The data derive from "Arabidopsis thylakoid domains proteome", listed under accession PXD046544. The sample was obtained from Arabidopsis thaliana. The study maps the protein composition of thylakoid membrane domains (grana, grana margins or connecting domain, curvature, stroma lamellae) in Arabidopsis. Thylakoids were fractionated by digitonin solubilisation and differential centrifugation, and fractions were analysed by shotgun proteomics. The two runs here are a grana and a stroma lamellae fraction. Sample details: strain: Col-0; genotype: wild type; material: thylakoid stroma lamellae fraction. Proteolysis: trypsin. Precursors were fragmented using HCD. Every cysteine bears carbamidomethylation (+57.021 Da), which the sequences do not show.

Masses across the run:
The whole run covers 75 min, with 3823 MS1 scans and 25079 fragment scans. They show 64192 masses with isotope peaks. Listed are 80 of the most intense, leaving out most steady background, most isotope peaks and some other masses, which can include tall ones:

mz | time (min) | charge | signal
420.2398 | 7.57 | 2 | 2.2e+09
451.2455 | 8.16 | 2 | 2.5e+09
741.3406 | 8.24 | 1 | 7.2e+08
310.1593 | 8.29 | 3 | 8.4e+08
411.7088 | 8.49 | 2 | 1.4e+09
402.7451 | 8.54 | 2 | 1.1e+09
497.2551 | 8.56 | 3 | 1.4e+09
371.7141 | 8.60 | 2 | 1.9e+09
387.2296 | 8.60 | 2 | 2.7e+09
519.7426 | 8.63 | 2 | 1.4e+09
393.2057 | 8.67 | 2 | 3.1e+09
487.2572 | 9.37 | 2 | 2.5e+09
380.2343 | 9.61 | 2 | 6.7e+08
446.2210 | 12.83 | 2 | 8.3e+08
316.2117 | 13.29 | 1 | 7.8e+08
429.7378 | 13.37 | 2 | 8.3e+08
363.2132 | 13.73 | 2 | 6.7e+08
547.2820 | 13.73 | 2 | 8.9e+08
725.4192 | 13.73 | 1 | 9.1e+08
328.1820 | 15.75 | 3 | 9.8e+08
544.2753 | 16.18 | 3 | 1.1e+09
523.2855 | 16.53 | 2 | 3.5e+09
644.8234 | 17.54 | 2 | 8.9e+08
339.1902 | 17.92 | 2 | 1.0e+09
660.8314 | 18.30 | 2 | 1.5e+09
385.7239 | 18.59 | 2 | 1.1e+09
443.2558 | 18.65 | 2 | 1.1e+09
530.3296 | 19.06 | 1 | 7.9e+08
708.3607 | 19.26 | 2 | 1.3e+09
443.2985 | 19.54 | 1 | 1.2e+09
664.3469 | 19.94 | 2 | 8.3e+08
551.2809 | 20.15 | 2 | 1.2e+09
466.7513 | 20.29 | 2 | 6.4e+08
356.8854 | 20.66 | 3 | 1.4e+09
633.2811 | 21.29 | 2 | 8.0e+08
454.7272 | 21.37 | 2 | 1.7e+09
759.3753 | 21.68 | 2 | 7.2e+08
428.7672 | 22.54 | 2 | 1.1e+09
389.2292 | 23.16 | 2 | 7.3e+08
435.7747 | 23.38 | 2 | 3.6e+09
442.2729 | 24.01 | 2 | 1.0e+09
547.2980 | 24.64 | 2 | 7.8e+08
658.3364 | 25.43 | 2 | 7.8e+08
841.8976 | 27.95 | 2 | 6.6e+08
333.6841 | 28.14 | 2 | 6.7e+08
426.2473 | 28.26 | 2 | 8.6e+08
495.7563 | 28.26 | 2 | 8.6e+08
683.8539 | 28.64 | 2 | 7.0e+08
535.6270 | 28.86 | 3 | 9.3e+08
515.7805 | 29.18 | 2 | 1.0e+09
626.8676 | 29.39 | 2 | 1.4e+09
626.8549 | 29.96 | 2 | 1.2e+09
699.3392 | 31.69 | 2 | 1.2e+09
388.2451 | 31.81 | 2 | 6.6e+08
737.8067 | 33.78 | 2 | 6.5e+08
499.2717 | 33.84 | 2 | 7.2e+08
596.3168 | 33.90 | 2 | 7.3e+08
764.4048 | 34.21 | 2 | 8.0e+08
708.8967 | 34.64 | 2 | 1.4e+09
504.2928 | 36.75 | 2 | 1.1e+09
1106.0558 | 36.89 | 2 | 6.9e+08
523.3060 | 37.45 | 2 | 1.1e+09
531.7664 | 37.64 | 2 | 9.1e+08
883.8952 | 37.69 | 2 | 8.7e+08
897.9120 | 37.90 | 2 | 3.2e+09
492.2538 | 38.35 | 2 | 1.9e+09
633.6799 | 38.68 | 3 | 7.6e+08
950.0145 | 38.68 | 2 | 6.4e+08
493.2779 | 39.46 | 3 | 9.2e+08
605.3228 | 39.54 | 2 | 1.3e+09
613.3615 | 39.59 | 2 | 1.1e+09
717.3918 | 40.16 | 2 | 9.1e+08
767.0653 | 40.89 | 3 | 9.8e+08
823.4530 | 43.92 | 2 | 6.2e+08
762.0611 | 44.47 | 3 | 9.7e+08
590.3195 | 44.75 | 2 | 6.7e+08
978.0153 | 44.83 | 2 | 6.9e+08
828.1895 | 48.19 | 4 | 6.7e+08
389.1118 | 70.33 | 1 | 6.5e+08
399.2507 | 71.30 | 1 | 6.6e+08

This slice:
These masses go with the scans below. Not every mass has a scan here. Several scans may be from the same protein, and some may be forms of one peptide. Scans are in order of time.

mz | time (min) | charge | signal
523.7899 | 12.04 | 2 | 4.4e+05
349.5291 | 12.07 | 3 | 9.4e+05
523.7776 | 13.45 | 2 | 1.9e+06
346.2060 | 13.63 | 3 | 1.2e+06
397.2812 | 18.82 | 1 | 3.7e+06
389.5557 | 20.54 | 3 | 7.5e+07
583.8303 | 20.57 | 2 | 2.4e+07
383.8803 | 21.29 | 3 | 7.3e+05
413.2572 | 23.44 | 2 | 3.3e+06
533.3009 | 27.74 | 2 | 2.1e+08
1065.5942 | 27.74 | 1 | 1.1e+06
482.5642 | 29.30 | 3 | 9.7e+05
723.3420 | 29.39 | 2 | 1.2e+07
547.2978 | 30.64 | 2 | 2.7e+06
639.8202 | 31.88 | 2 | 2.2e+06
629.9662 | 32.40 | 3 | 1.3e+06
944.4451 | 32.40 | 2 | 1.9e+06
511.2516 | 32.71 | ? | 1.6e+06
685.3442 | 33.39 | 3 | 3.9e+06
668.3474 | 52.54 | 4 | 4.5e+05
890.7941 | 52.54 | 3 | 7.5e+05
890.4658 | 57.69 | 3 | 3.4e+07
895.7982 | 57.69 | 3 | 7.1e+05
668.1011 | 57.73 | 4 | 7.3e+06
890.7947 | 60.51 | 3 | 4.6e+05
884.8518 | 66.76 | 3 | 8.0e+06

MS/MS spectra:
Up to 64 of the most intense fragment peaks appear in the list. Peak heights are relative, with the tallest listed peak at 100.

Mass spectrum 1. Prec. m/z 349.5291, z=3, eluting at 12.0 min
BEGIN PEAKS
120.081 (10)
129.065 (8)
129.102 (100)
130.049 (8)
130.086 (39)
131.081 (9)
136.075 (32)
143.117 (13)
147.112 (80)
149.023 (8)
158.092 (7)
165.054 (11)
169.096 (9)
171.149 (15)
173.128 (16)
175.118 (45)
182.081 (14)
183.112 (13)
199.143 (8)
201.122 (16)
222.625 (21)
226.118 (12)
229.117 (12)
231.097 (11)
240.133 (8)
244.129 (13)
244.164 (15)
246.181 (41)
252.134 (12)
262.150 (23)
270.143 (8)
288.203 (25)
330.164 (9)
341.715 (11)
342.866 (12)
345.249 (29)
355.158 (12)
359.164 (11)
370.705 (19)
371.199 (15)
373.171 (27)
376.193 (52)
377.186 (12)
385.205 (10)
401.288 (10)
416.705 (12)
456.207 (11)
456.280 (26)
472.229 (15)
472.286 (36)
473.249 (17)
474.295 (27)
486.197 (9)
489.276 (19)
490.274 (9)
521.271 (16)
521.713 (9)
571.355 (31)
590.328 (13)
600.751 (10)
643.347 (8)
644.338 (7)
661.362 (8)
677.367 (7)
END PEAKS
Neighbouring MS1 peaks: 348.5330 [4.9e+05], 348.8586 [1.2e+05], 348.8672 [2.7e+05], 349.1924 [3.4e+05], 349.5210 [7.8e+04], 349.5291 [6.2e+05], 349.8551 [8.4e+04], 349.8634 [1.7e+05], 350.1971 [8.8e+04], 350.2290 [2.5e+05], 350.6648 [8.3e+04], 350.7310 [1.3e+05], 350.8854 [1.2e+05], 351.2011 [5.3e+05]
Marked peaks:
- y1 +K, 147.112
- y2 +V, 246.181
- y3 +V, 345.249
- y3(2+), 173.128
- y4 +E, 474.295
- b2 +DK, 244.129
- b3 +E, 373.171
- y1-18, 129.102
- y1-17, 130.086
- y4-18, 456.280
- b2-18, 226.118
- b3-18, 355.158
- int(EVT), 330.164
Candidates, best first:
- DKEVTEVVK (confidence 99%)
From: hypothetical protein (AT9943_LOCUS7348, A0A7G2E814)

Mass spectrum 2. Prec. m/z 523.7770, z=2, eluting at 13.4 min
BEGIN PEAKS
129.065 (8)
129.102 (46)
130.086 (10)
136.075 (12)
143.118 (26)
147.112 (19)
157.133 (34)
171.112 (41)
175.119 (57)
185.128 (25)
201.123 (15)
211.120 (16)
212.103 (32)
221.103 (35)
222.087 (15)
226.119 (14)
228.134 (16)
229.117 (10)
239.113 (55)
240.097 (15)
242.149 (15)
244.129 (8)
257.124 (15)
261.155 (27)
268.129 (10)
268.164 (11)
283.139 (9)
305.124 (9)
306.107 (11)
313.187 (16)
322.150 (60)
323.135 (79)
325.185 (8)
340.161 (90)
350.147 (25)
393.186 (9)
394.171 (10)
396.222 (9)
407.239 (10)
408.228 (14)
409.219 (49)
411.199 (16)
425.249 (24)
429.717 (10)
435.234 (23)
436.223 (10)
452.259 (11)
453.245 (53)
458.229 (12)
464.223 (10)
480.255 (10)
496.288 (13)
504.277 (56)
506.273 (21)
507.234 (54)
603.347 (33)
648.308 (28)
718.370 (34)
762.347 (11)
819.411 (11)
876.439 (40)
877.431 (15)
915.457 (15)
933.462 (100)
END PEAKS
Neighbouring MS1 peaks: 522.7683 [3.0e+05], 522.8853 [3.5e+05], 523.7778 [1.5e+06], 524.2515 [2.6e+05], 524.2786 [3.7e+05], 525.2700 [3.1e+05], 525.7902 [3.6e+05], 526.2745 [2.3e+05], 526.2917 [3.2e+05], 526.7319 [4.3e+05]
Marked peaks:
- y1 +K, 147.112
- y2 +N, 261.155
- y5 +GSV, 504.277
- y6 +V, 603.347
- y7 +D, 718.370
- y8 +T, 819.411
- y9 +G, 876.439
- y10 +G, 933.462
- b2 +LG, 171.112
- b3 +G, 228.134
- y1-18, 129.102
- y1-17, 130.086
- y2-17, 244.129
- y9-18(2+), 429.717
- y10-18, 915.457
- y10-18(2+), 458.229
- a2, 143.118
Candidates, best first:
- LGGTDVGSVNK (confidence 99%)
From: hypothetical protein (AT9943_LOCUS7348, A0A7G2E814)

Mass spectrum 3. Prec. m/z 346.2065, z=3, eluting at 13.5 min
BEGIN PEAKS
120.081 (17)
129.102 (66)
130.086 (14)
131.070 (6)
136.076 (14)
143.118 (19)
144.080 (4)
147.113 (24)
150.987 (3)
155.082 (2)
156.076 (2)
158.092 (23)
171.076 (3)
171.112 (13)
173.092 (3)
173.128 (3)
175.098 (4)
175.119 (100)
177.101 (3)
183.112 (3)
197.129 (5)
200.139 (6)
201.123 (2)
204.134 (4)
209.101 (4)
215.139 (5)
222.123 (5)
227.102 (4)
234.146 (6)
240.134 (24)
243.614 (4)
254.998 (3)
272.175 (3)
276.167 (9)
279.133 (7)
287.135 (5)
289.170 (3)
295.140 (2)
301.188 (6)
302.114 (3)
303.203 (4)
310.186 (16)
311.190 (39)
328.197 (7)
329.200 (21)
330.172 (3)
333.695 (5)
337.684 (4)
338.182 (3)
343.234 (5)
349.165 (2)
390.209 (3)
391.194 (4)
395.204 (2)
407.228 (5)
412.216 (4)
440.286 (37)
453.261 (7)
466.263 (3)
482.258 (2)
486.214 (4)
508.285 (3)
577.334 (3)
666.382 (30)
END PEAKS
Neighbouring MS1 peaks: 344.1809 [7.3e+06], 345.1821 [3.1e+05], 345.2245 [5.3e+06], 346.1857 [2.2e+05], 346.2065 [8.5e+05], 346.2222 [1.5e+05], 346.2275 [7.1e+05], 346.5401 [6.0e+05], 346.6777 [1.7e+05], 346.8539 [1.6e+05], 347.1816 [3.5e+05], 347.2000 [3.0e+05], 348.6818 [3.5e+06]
Marked peaks:
- y1 +K, 147.113
- y3 +PV, 343.234
- y4 +P, 440.286
- y6 +PE, 666.382
- y6(2+), 333.695
- y1-18, 129.102
- y1-17, 130.086
- y8-18(2+), 453.261
- a2, 215.139
Candidates, best first:
- IEKPEPPVK (confidence 99%)
From: hypothetical protein (AT9943_LOCUS7348, A0A7G2E814)

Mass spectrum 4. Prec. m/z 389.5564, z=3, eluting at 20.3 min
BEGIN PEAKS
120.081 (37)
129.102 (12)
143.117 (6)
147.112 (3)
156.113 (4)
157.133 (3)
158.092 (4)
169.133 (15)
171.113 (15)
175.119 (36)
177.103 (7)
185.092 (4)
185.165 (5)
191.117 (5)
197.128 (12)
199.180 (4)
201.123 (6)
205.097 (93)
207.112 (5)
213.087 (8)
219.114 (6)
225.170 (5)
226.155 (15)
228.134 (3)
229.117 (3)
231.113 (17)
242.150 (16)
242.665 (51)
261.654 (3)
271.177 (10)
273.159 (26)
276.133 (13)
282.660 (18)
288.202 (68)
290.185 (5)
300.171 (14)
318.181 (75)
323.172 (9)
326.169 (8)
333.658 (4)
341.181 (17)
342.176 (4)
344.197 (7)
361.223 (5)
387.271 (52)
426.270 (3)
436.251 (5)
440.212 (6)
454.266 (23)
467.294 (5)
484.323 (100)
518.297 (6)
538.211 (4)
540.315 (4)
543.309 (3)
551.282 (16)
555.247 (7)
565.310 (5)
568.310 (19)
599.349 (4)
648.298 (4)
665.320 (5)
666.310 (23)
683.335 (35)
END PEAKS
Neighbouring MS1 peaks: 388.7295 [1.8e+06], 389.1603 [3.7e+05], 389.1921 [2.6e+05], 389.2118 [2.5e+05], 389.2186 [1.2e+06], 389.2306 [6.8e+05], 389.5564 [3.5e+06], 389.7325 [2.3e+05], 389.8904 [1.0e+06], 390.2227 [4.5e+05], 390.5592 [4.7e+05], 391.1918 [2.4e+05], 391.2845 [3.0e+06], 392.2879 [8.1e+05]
Marked peaks:
- y1 +R, 175.119
- y2 +L, 288.202
- y3 +V, 387.271
- y4 +P, 484.323
- y4(2+), 242.665
- y5 +D, 599.349
- b2 +KP, 226.155
- b3 +D, 341.181
- b4 +L, 454.266
- b5 +N, 568.310
- b6 +D, 683.335
- y1-17, 158.092
- y2-17, 271.177
- y4-17, 467.294
- b3-18, 323.172
- b4-18, 436.251
- b5-17, 551.282
- b6-18, 665.320
- b6-17, 666.310
- b6-17(2+), 333.658
- a4, 426.270
- a5, 540.315
- int(PV-28), 169.133
- int(PD-28), 185.092
- int(PV), 197.128
- int(DL-28), 201.123
- int(PD), 213.087
- int(LN), 228.134
- int(DL), 229.117
- int(PDL), 326.169
- int(PDLN), 440.212
Candidates, best first:
- KPDLNDPVLR (confidence 99%)
From: Cytochrome b6-f complex subunit 4 (petD, P56774)

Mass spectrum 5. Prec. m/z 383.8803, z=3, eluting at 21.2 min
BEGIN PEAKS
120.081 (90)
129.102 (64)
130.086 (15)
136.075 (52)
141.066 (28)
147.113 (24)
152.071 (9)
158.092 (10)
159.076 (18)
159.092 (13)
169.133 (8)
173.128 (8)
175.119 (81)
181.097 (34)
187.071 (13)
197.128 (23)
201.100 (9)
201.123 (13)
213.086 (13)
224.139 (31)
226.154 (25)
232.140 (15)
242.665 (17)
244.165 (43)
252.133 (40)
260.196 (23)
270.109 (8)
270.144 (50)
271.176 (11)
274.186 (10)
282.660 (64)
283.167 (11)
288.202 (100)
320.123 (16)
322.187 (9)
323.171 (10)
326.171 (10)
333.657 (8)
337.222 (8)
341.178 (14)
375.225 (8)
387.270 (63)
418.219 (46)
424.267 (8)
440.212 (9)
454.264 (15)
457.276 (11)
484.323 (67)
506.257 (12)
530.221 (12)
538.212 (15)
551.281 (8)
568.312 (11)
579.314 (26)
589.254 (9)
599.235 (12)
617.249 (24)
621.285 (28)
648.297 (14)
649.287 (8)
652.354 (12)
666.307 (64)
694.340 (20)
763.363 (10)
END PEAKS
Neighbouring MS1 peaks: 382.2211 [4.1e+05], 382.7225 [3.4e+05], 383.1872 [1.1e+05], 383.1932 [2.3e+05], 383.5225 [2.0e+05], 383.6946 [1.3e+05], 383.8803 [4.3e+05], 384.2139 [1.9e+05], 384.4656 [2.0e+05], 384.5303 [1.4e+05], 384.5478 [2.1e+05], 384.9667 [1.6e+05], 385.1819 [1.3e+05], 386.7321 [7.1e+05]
Relative to scan 4, this peptide measures about 17.03 Da lighter. Shared peaks include scan 4's b2, b3, b4, y1, y2, y3, y4 and y4(2+). Moved by the same mass: scan 4's b5 to 551.281, b6 to 666.307.
Marked peaks:
- y1 +R, 175.119
- y2 +L, 288.202
- y3 +V, 387.270
- y4 +P, 484.323
- y4(2+), 242.665
- b2 +KP, 226.154
- b3 +D, 341.178
- b4 +L, 454.264
- b5 +N(-17.03), 551.281
- b6 +D, 666.307
- b6(2+), 333.657
- b7 +P, 763.363
- y1-17, 158.092
- y2-17, 271.176
- b3-18, 323.171
- b6-18, 648.297
- b6-17, 649.287
- int(PDL), 326.171
- int(PDLN(-17.03)D), 538.212
Candidates, best first:
- KPDLN(-17.03)DPVLR (confidence 70%)
- anything else (confidence 30%)
From: Cytochrome b6-f complex subunit 4 (petD, P56774), if the peptide is right

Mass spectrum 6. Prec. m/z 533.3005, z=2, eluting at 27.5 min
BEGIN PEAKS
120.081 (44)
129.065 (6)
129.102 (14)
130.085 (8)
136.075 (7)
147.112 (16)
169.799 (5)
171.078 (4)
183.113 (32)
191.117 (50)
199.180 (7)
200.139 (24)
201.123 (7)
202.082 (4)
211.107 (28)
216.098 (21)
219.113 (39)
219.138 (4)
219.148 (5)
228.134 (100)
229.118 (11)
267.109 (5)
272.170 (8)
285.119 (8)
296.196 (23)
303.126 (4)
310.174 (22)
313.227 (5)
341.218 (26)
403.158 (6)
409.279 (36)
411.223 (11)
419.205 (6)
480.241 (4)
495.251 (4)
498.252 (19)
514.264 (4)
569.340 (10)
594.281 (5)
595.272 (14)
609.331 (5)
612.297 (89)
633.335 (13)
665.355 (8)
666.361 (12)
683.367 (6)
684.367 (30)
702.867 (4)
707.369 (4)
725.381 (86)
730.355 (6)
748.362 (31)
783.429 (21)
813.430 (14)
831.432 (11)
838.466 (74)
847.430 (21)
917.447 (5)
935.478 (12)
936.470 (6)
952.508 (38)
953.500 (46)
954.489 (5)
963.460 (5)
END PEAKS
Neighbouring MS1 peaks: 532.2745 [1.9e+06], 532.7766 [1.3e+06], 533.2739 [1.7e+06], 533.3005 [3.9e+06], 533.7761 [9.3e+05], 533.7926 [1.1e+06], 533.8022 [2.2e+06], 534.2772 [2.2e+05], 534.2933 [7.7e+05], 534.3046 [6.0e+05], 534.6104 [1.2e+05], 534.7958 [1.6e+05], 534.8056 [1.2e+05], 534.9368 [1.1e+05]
Marked peaks:
- y1 +K, 147.112
- y2 +Y, 310.174
- y3 +T, 411.223
- y4 +S, 498.252
- y5 +N, 612.297
- y6 +I, 725.381
- y7 +L, 838.466
- y8 +N, 952.508
- b2 +LN, 228.134
- b3 +L, 341.218
- y1-18, 129.102
- y1-17, 130.085
- y4-18, 480.241
- y5-18, 594.281
- y5-17, 595.272
- y6-18, 707.369
- y8-17, 935.478
- b2-17, 211.107
- a2, 200.139
- int(NS), 202.082
- imm(Y), 136.075
Candidates, best first:
- LNLINSTYK (confidence 99%)
From: ATP synthase subunit b, chloroplastic (atpF, P56759)

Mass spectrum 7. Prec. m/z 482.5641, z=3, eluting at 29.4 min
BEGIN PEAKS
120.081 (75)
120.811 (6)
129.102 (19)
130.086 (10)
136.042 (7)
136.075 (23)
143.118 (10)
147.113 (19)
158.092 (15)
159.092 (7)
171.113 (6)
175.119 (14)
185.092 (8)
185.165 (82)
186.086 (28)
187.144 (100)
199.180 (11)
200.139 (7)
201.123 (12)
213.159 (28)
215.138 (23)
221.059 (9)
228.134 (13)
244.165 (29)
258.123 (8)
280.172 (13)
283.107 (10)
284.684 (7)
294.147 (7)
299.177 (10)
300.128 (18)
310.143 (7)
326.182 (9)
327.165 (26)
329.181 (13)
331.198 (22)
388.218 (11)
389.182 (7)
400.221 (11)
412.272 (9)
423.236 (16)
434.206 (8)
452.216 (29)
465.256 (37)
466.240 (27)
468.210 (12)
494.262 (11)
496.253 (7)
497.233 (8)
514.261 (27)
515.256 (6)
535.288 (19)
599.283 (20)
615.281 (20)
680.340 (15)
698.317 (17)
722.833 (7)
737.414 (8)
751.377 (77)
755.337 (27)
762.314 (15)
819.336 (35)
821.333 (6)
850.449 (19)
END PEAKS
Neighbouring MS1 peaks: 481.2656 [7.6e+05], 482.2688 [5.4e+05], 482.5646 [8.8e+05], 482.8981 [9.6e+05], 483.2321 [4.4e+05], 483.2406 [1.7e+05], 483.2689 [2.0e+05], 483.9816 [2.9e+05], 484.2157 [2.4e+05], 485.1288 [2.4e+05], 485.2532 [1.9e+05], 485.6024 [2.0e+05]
Marked peaks:
- y1 +K, 147.113
- y2 +M(+15.99), 294.147
- y4 +GT, 452.216
- y5 +F, 599.283
- y6 +M(+31.99), 762.314
- y7 +G, 819.336
- b2 +TI, 215.138
- b3 +N, 329.181
- b4 +A, 400.221
- b5 +N, 514.261
- y1-18, 129.102
- y1-17, 130.086
- y3-64, 331.198
- y4-64, 388.218
- y4-18, 434.206
- y5-64, 535.288
- y6-64, 698.317
- y7-64, 755.337
- b5-18, 496.253
- b5-17, 497.233
- a2, 187.144
- int(NAN), 300.128
- imm(F), 120.081
Candidates, best first:
- TINANIGM(+31.99)FGTM(+15.99)K (confidence 90%)
From: ATP synthase subunit b, chloroplastic (atpF, P56759)

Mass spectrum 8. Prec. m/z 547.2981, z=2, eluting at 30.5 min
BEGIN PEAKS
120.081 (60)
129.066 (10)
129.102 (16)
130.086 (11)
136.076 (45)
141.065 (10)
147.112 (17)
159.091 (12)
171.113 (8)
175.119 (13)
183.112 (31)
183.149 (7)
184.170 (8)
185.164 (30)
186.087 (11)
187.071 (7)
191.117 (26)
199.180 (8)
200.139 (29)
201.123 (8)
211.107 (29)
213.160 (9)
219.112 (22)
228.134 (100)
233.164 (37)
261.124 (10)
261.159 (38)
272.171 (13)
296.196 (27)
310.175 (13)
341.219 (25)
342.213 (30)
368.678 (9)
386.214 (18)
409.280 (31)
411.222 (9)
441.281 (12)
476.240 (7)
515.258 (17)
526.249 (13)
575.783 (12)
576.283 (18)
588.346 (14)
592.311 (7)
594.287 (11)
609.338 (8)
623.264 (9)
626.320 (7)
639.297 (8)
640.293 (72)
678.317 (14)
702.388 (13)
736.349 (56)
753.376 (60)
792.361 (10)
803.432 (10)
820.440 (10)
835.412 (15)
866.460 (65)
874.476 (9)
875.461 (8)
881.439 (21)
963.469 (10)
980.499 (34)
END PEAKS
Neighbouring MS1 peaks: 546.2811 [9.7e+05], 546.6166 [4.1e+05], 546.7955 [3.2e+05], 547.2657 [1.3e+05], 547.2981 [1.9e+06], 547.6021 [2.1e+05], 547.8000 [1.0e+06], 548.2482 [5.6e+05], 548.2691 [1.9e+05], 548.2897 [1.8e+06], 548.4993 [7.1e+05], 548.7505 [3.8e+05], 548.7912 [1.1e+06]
Compared with scan 6, the neutral mass is about 28.00 Da heavier. Recurring here: scan 6's b2, b3, y1, y2 and y3. Moved by the same mass: scan 6's y4 to 526.249, y5 to 640.293, y6 to 753.376, y7 to 866.460, y8 to 980.499.
Marked peaks:
- y1 +K, 147.112
- y2 +Y, 310.175
- y3 +T, 411.222
- y4 +S(+27.99), 526.249
- y5 +N, 640.293
- y6 +I, 753.376
- y7 +L, 866.460
- y8 +N, 980.499
- b2 +LN, 228.134
- b3 +L, 341.219
- y1-18, 129.102
- y1-17, 130.086
- y5-17, 623.264
- y6-17, 736.349
- y6-17(2+), 368.678
- y8-17, 963.469
- b2-17, 211.107
- a2, 200.139
- imm(Y), 136.076
Candidates, best first:
- LNLINS(+27.99)TYK (confidence 90%)
From: ATP synthase subunit b, chloroplastic (atpF, P56759)

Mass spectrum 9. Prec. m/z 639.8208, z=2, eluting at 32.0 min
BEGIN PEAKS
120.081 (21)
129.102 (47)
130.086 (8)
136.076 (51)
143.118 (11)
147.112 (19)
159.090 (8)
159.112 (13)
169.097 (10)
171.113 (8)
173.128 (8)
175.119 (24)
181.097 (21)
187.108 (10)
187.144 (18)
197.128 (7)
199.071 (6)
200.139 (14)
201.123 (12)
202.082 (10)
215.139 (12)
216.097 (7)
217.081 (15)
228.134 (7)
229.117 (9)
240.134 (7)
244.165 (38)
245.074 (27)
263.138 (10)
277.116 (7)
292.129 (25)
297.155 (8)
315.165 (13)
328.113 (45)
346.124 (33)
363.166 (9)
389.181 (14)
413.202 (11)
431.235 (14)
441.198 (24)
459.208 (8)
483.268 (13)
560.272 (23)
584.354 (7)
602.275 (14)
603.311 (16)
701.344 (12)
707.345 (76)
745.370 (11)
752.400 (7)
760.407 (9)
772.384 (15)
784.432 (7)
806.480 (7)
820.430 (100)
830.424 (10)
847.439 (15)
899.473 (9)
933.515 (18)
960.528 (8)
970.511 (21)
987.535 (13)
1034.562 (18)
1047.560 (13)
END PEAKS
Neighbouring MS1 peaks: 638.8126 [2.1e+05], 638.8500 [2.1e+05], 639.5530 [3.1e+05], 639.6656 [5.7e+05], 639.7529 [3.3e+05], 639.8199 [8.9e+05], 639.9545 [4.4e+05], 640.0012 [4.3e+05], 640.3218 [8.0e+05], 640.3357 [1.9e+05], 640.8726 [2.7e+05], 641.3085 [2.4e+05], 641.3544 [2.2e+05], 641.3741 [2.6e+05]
Marked peaks:
- y1 +R, 175.119
- y3 +QQ, 431.235
- y4 +E, 560.272
- y5 +F, 707.345
- y6 +L, 820.430
- y7 +I, 933.515
- y8 +T, 1034.562
- b2 +N(+0.98)E, 245.074
- b3 +T, 346.124
- b4 +I, 459.208
- b3-18, 328.113
- b4-18, 441.198
- b6-18, 701.344
- a2, 217.081
- int(TI-28), 187.144
- int(TI-18), 197.128
- int(TI), 215.139
- int(FE), 277.116
- imm(F), 120.081
Candidates, best first:
- N(+0.98)ETILFEQQR (confidence 99%)
From: ATP synthase subunit b, chloroplastic (atpF, P56759)

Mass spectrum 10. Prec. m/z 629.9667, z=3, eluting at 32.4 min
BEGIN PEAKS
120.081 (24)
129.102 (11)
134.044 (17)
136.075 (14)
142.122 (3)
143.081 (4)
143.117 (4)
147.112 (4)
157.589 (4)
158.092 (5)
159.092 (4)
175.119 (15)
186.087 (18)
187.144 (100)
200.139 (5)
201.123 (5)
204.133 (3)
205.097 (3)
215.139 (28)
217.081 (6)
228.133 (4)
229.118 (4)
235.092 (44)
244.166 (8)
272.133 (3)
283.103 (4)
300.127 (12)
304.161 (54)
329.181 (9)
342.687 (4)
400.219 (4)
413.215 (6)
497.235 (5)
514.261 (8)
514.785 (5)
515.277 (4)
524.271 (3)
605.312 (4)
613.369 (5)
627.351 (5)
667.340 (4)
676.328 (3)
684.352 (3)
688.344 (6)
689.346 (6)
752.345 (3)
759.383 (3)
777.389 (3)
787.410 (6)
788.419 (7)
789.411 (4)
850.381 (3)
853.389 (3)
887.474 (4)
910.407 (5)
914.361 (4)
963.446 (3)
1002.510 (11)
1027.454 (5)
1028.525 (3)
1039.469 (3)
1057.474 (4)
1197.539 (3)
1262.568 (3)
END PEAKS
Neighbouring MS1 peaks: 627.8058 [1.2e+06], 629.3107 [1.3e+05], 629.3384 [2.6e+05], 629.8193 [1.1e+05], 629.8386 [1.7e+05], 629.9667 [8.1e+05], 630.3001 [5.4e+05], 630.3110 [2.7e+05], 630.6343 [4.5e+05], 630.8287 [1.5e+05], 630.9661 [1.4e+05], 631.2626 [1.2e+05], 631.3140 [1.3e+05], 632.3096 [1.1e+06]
Against scan 7, the neutral mass is about 442.21 Da heavier. Recurring here: that scan's b2, b3, b4 and b5.
Marked peaks:
- y1 +D, 134.044
- y2 +T, 235.092
- y5 +KEI, 605.312
- y6 +M(+15.99), 752.345
- y7 +T, 853.389
- y8 +G, 910.407
- y9 +F, 1057.474
- b2 +TI, 215.139
- b3 +N, 329.181
- b4 +A, 400.219
- b5 +N, 514.261
- b6 +I, 627.351
- y2-18, 217.081
- y6-64, 688.344
- y9-18, 1039.469
- y11-64, 1197.539
- b5-17, 497.235
- b7-17, 667.340
- a2, 187.144
- int(NA-28), 158.092
- int(NA), 186.087
- int(IN-28), 200.139
- int(FG), 205.097
- int(IN), 228.133
- int(NAN), 300.127
- int(INAN), 413.215
- imm(F), 120.081
Candidates, best first:
- TINANIGM(+15.99)FGTM(+15.99)KEITD (confidence 99%)
From: ATP synthase subunit b, chloroplastic (atpF, P56759)

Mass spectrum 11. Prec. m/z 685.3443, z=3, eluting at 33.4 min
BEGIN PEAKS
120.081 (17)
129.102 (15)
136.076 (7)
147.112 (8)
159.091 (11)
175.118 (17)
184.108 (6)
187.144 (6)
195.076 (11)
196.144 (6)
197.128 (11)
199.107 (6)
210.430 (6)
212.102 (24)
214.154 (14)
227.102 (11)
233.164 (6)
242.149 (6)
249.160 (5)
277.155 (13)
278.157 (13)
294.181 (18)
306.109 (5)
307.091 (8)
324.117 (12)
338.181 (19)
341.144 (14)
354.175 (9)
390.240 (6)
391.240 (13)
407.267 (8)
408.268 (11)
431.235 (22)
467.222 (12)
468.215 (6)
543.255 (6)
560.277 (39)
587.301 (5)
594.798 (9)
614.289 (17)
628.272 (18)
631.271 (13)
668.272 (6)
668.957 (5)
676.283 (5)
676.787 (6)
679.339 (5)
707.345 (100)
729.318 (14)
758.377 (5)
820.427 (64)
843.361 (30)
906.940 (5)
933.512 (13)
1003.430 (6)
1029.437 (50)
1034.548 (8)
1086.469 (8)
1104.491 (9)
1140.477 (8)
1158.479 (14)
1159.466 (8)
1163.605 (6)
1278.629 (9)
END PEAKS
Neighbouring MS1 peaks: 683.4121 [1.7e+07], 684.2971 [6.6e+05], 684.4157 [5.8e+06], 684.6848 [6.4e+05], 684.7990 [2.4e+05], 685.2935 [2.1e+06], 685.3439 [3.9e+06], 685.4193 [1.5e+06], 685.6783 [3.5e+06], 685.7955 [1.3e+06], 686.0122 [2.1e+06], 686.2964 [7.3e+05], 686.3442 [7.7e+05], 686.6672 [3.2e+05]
Relative to scan 9, this peptide measures about 775.38 Da heavier. The peaks in common include that scan's y1, y3, y4, y5, y6 and y7.
Marked peaks:
- y1 +R, 175.118
- y3 +QQ, 431.235
- y4 +E, 560.277
- y5 +F, 707.345
- y5(2+), 354.175
- y6 +L, 820.427
- y7 +I, 933.512
- y9 +ET, 1163.605
- y10 +N(+0.98), 1278.629
- y14(2+), 906.940
- b2 +QL, 242.149
- y4-17, 543.255
- b4-18, 467.222
- b5-17, 631.271
- b6-18, 758.377
- b8-17, 1003.430
- b9-17, 1104.491
- a2, 214.154
- p-18(3+), 679.339
- imm(F), 120.081
- imm(Y), 136.076
Candidates, best first:
- QLENYKN(+0.98)ETILFEQQR (confidence 98%)
From: ATP synthase subunit b, chloroplastic (atpF, P56759)

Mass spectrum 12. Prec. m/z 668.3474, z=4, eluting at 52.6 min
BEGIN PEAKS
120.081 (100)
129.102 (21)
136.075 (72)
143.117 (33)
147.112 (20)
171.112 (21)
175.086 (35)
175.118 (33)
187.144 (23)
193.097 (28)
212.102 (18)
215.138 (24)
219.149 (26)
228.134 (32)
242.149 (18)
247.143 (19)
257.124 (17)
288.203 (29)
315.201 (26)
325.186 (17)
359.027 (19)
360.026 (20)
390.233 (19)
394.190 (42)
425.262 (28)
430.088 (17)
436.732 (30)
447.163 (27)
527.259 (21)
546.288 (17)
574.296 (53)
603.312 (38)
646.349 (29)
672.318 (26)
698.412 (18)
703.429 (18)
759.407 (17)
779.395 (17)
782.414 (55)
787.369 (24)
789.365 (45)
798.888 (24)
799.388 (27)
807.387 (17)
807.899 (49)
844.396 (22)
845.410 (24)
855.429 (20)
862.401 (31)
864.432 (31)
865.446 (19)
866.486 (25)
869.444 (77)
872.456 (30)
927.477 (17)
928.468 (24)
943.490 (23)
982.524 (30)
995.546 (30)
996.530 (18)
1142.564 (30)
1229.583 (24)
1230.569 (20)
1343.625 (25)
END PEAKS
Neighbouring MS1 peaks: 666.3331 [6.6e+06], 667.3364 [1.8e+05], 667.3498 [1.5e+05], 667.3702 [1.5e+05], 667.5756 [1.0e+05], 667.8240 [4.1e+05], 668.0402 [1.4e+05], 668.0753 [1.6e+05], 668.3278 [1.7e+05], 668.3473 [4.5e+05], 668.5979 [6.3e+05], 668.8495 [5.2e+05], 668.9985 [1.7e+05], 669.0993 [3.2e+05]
Marked peaks:
- y1 +R, 175.118
- y2 +L, 288.203
- y3 +H, 425.262
- y6 +N(+0.98)EL, 782.414
- y7 +S, 869.444
- y8 +L, 982.524
- y9 +C, 1142.564
- y10 +S, 1229.583
- y11 +N, 1343.625
- y11(2+), 672.318
- y13(2+) +TL, 779.395
- y14(2+) +G, 807.899
- y15(2+) +I, 864.432
- y17(2+) +GA, 928.468
- b2 +VF, 247.143
- b5 +QQA, 574.296
- b8 +LQG, 872.456
- b9 +A, 943.490
- y14-18(2+), 798.888
- y14-17(2+), 799.388
- b8-17, 855.429
- a2, 219.149
- int(IG-28), 143.117
- int(IG), 171.112
- int(TL-28), 187.144
- int(TL), 215.138
- int(LN), 228.134
- int(LQ), 242.149
- int(QQ), 257.124
- imm(F), 120.081
Candidates, best first:
- VFQQALQGAIGTLNSCLSN(+0.98)ELHLR (confidence 95%)
From: ATP synthase subunit b, chloroplastic (atpF, P56759)

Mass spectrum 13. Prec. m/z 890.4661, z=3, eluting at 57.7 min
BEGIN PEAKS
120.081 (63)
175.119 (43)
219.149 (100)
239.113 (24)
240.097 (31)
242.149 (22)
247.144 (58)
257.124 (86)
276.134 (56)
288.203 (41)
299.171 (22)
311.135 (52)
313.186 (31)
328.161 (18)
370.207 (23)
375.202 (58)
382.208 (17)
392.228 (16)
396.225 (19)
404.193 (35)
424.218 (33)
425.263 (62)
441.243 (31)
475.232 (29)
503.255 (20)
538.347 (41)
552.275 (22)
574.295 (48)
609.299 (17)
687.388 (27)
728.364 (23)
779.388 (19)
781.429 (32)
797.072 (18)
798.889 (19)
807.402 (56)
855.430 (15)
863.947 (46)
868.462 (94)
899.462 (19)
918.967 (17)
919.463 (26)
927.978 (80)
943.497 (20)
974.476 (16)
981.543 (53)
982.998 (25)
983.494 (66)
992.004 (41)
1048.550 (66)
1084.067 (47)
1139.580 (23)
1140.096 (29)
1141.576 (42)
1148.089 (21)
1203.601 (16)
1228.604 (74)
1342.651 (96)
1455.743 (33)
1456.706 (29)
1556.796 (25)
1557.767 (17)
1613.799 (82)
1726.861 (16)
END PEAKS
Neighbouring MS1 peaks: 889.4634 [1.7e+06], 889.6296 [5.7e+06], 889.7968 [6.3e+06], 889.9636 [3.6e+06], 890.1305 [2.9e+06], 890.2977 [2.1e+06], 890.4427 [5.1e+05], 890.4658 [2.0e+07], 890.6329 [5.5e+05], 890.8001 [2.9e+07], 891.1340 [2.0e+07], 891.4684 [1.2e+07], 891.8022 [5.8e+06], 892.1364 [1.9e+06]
Compared with scan 12, the neutral mass is about 0.98 Da lighter. Shared peaks include scan 12's b2, b5, b9, y1, y2 and y3. Shifted by that mass: that scan's y6 to 781.429, y7 to 868.462, y8 to 981.543, y9 to 1141.576, y10 to 1228.604.
Marked peaks:
- y1 +R, 175.119
- y2 +L, 288.203
- y3 +H, 425.263
- y4 +L, 538.347
- y6 +NE, 781.429
- y7 +S, 868.462
- y8 +L, 981.543
- y9 +C, 1141.576
- y10 +S, 1228.604
- y11 +N, 1342.651
- y12 +L, 1455.743
- y12(2+), 728.364
- y13 +T, 1556.796
- y14 +G, 1613.799
- y14(2+), 807.402
- y15 +I, 1726.861
- y15(2+), 863.947
- y16(2+) +A, 899.462
- y17(2+) +G, 927.978
- y18(2+) +Q, 992.004
- y19(2+) +L, 1048.550
- y20(2+) +A, 1084.067
- y21(2+) +Q, 1148.089
- b2 +VF, 247.144
- b3 +Q, 375.202
- b4 +Q, 503.255
- b5 +A, 574.295
- b6 +L, 687.388
- b9 +QGA, 943.497
- y6-18(2+), 382.208
- y14-17(2+), 798.889
- y17-18(2+), 918.967
- y17-17(2+), 919.463
- y18-18(2+), 982.998
- y18-17(2+), 983.494
- y21-17(2+), 1139.580
- y22-17(2+), 1203.601
- b8-17, 855.430
- a2, 219.149
- int(LQ), 242.149
- int(QQ), 257.124
- int(FQ), 276.134
- int(LQG), 299.171
- int(QAL), 313.186
- int(QQA), 328.161
- int(ALQG), 370.207
- int(FQQ), 404.193
- int(QQAL), 441.243
- int(FQQA), 475.232
- imm(F), 120.081
Candidates, best first:
- VFQQALQGAIGTLNSCLSNELHLR (confidence 99%)
From: ATP synthase subunit b, chloroplastic (atpF, P56759)

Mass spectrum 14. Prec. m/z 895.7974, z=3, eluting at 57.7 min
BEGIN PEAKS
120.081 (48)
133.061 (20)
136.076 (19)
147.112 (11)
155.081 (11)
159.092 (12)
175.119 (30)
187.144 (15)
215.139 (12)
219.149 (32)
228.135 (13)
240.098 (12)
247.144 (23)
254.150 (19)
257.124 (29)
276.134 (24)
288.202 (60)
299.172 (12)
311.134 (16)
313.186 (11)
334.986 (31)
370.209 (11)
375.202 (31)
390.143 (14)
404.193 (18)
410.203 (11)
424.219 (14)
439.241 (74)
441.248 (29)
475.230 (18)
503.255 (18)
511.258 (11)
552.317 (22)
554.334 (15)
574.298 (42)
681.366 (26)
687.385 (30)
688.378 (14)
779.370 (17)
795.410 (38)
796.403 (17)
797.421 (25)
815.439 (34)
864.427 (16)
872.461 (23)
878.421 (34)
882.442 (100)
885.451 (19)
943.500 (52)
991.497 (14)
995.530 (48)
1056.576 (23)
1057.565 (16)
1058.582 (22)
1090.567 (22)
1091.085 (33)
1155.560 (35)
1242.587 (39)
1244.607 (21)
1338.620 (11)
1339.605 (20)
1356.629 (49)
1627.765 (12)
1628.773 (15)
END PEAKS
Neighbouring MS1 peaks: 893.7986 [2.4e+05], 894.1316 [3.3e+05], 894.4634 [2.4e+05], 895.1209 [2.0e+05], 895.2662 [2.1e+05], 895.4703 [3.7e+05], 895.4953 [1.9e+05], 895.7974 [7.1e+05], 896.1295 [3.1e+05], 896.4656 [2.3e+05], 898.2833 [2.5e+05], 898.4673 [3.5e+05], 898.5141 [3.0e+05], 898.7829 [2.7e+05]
Compared with scan 13, this peptide measures about 15.99 Da heavier. The peaks in common include scan 13's b2, b3, b4, b5, b6, b9, y1 and y2. Moved by the same mass: scan 13's y4 to 554.334, y6 to 797.421, y10 to 1244.607.
Marked peaks:
- y1 +R, 175.119
- y2 +L, 288.202
- y4 +LH(+15.99), 554.334
- y6 +NE, 797.421
- y10, 1244.607
- b2 +VF, 247.144
- b3 +Q, 375.202
- b4 +Q, 503.255
- b5 +A, 574.298
- b6 +L, 687.385
- b7 +Q, 815.439
- b8 +G, 872.461
- b9 +A, 943.500
- b10 +I, 1056.576
- y18-17(2+), 991.497
- a2, 219.149
- int(QGA), 257.124
- int(LQG), 299.172
- int(QAL), 313.186
- int(ALQG), 370.209
- int(FQQ), 404.193
- int(QQAL), 441.248
- int(FQQA), 475.230
- imm(F), 120.081
Candidates, best first:
- VFQQALQGAIGTLNSCLSNELH(+15.99)LR (confidence 75%)
- anything else (confidence 25%)
From: ATP synthase subunit b, chloroplastic (atpF, P56759), if the peptide is right

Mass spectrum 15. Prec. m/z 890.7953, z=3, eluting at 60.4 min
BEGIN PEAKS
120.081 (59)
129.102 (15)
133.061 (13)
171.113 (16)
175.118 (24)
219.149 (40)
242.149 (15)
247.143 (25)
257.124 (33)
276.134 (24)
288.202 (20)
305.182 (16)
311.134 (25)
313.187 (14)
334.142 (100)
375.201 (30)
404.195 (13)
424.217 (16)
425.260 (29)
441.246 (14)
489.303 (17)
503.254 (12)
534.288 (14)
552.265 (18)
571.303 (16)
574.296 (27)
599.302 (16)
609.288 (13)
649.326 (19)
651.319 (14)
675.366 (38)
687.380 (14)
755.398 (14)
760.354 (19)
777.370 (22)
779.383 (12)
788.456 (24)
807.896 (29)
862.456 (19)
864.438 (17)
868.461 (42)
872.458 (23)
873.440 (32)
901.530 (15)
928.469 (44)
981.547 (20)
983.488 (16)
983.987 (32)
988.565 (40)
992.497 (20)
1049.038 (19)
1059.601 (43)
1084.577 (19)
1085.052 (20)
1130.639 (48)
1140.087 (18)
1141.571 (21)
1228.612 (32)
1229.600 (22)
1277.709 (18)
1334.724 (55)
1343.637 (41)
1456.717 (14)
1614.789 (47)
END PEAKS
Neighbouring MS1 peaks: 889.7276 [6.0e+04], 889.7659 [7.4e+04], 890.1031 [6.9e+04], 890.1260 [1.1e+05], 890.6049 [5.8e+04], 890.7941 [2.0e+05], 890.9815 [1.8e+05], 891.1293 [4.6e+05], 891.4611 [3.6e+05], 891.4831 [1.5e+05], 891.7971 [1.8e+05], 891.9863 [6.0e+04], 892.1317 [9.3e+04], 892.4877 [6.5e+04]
The same neutral mass as scan 12, at another charge, but 8 min later. A modification may sit on another residue here, which would move the fragments between the two sites. The peaks in common include that scan's y1, y2, y3, y11, y13(2+), y14(2+), y15(2+) and y17(2+).
Marked peaks:
- y1 +R, 175.118
- y2 +L, 288.202
- y3 +H, 425.260
- y7, 868.461
- y8 +L, 981.547
- y9 +C, 1141.571
- y10 +S, 1228.612
- y11 +N(+0.98), 1343.637
- y12 +L, 1456.717
- y13(2+) +T, 779.383
- y14 +G, 1614.789
- y14(2+), 807.896
- y15(2+) +I, 864.438
- y17(2+) +GA, 928.469
- y18(2+) +Q, 992.497
- y19(2+) +L, 1049.038
- b2 +VF, 247.143
- b3 +Q, 375.201
- b4 +Q, 503.254
- b5 +A, 574.296
- b6 +L, 687.380
- b8 +QG, 872.458
- y18-18(2+), 983.488
- y18-17(2+), 983.987
- a2, 219.149
- int(IG), 171.113
- int(LQ), 242.149
- int(QQ), 257.124
- int(FQ), 276.134
- int(QAL), 313.187
- int(FQQ), 404.195
- int(QQAL), 441.246
- imm(F), 120.081
Candidates, best first:
- VFQQALQGAIGTLN(+0.98)SCLSNELHLR (confidence 98%)
From: ATP synthase subunit b, chloroplastic (atpF, P56759)

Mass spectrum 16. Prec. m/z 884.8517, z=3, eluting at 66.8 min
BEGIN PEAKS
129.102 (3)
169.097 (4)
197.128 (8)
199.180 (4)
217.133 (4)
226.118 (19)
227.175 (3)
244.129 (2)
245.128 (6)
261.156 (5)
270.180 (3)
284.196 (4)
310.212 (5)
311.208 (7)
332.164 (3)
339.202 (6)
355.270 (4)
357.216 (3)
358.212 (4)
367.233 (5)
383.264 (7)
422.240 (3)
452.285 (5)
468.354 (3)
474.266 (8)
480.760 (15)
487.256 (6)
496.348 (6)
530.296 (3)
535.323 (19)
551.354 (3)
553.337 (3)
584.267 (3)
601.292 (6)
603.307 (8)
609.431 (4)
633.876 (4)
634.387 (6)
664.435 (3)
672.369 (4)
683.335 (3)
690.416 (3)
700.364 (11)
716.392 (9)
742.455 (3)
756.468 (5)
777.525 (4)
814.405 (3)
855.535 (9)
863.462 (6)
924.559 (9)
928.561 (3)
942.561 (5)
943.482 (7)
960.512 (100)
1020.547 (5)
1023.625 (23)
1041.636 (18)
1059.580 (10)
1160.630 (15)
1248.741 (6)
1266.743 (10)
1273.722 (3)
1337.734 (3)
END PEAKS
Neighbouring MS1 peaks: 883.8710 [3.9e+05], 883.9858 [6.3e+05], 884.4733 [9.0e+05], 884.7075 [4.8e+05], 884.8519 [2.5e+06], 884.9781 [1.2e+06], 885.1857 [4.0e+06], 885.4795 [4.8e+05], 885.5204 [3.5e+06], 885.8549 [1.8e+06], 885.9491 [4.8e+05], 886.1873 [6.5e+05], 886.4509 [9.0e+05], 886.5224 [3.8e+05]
Marked peaks:
- y2 +NK, 261.156
- y4 +NV, 474.266
- y5 +E, 603.307
- y6 +L, 716.392
- y7 +F, 863.462
- y8 +P, 960.512
- y8(2+), 480.760
- y9 +V, 1059.580
- y9(2+), 530.296
- y10 +T, 1160.630
- y11 +L, 1273.722
- b2 +LL, 227.175
- b3 +G, 284.196
- b4 +V, 383.264
- b5 +L, 496.348
- b6 +L, 609.431
- b7 +M(+15.99), 756.468
- b8 +V, 855.535
- b9 +S, 942.561
- b10 +V, 1041.636
- b13 +PAG, 1266.743
- y1-18, 129.102
- y2-17, 244.129
- y8-17, 943.482
- b9-18, 924.559
- b10-18, 1023.625
- b13-18, 1248.741
- a2, 199.180
- a4, 355.270
- a5, 468.354
- int(PA), 169.097
- int(VP), 197.128
- int(PF-28), 217.133
- int(PAG), 226.118
- int(PF), 245.128
- int(LGV), 270.180
- int(PAGL), 339.202
- int(PFL), 358.212
- int(PAGLL), 452.285
- int(PFLE), 487.256
- int(PAGLLT), 553.337
- int(PFLEN), 601.292
- int(PFLENV), 700.364
Candidates, best first:
- LLGVLLM(+15.99)VSVPAGLLTVPFLENVNK (confidence 99%)
From: Cytochrome b6-f complex subunit 4 (petD, P56774)

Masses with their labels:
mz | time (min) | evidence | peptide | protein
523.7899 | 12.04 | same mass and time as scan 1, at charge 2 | DKEVTEVVK | hypothetical protein (A0A7G2E814)
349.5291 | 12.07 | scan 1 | DKEVTEVVK | hypothetical protein (A0A7G2E814)
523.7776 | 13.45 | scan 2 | LGGTDVGSVNK | hypothetical protein (A0A7G2E814)
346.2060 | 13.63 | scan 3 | IEKPEPPVK | hypothetical protein (A0A7G2E814)
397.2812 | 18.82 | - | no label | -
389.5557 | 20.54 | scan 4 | KPDLNDPVLR | petD
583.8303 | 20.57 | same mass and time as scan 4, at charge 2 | KPDLNDPVLR | petD
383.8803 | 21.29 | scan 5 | KPDLN(-17.03)DPVLR (uncertain) | petD, if the peptide is right
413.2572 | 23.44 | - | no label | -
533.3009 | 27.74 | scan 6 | LNLINSTYK | atpF
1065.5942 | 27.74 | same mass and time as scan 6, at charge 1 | LNLINSTYK | atpF
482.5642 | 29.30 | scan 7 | TINANIGM(+31.99)FGTM(+15.99)K | atpF
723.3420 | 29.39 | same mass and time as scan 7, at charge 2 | TINANIGM(+31.99)FGTM(+15.99)K | atpF
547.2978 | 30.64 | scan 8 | LNLINS(+27.99)TYK | atpF
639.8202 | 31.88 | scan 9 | N(+0.98)ETILFEQQR | atpF
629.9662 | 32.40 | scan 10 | TINANIGM(+15.99)FGTM(+15.99)KEITD | atpF
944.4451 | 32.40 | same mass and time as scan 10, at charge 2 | TINANIGM(+15.99)FGTM(+15.99)KEITD | atpF
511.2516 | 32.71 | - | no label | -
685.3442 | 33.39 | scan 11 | QLENYKN(+0.98)ETILFEQQR | atpF
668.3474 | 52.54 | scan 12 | VFQQALQGAIGTLNSCLSN(+0.98)ELHLR | atpF
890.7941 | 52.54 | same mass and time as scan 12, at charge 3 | VFQQALQGAIGTLNSCLSN(+0.98)ELHLR | atpF
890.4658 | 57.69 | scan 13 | VFQQALQGAIGTLNSCLSNELHLR | atpF
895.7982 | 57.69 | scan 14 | VFQQALQGAIGTLNSCLSNELH(+15.99)LR (uncertain) | atpF, if the peptide is right
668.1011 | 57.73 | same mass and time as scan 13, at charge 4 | VFQQALQGAIGTLNSCLSNELHLR | atpF
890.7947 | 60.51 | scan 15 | VFQQALQGAIGTLN(+0.98)SCLSNELHLR | atpF
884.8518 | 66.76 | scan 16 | LLGVLLM(+15.99)VSVPAGLLTVPFLENVNK | petD

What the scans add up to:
- Scans 1, 2 and 3: 3 peptides of hypothetical protein (AT9943_LOCUS7348, A0A7G2E814). These scans cover residues 65-73 and 176-195 of its 522 residues.
- Scans 4 and 16: 2 peptides of Cytochrome b6-f complex subunit 4 (petD, P56774). These scans cover residues 6-15 and 95-119 of its 160 residues. Scan 5 may belong here too.
- Scans 6, 7, 8, 9, 10, 11, 12, 13 and 15: 6 peptides of ATP synthase subunit b, chloroplastic (atpF, P56759). These scans cover residues 108-116, 120-135 and 144-184 of its 184 residues. Scan 14 may belong here too.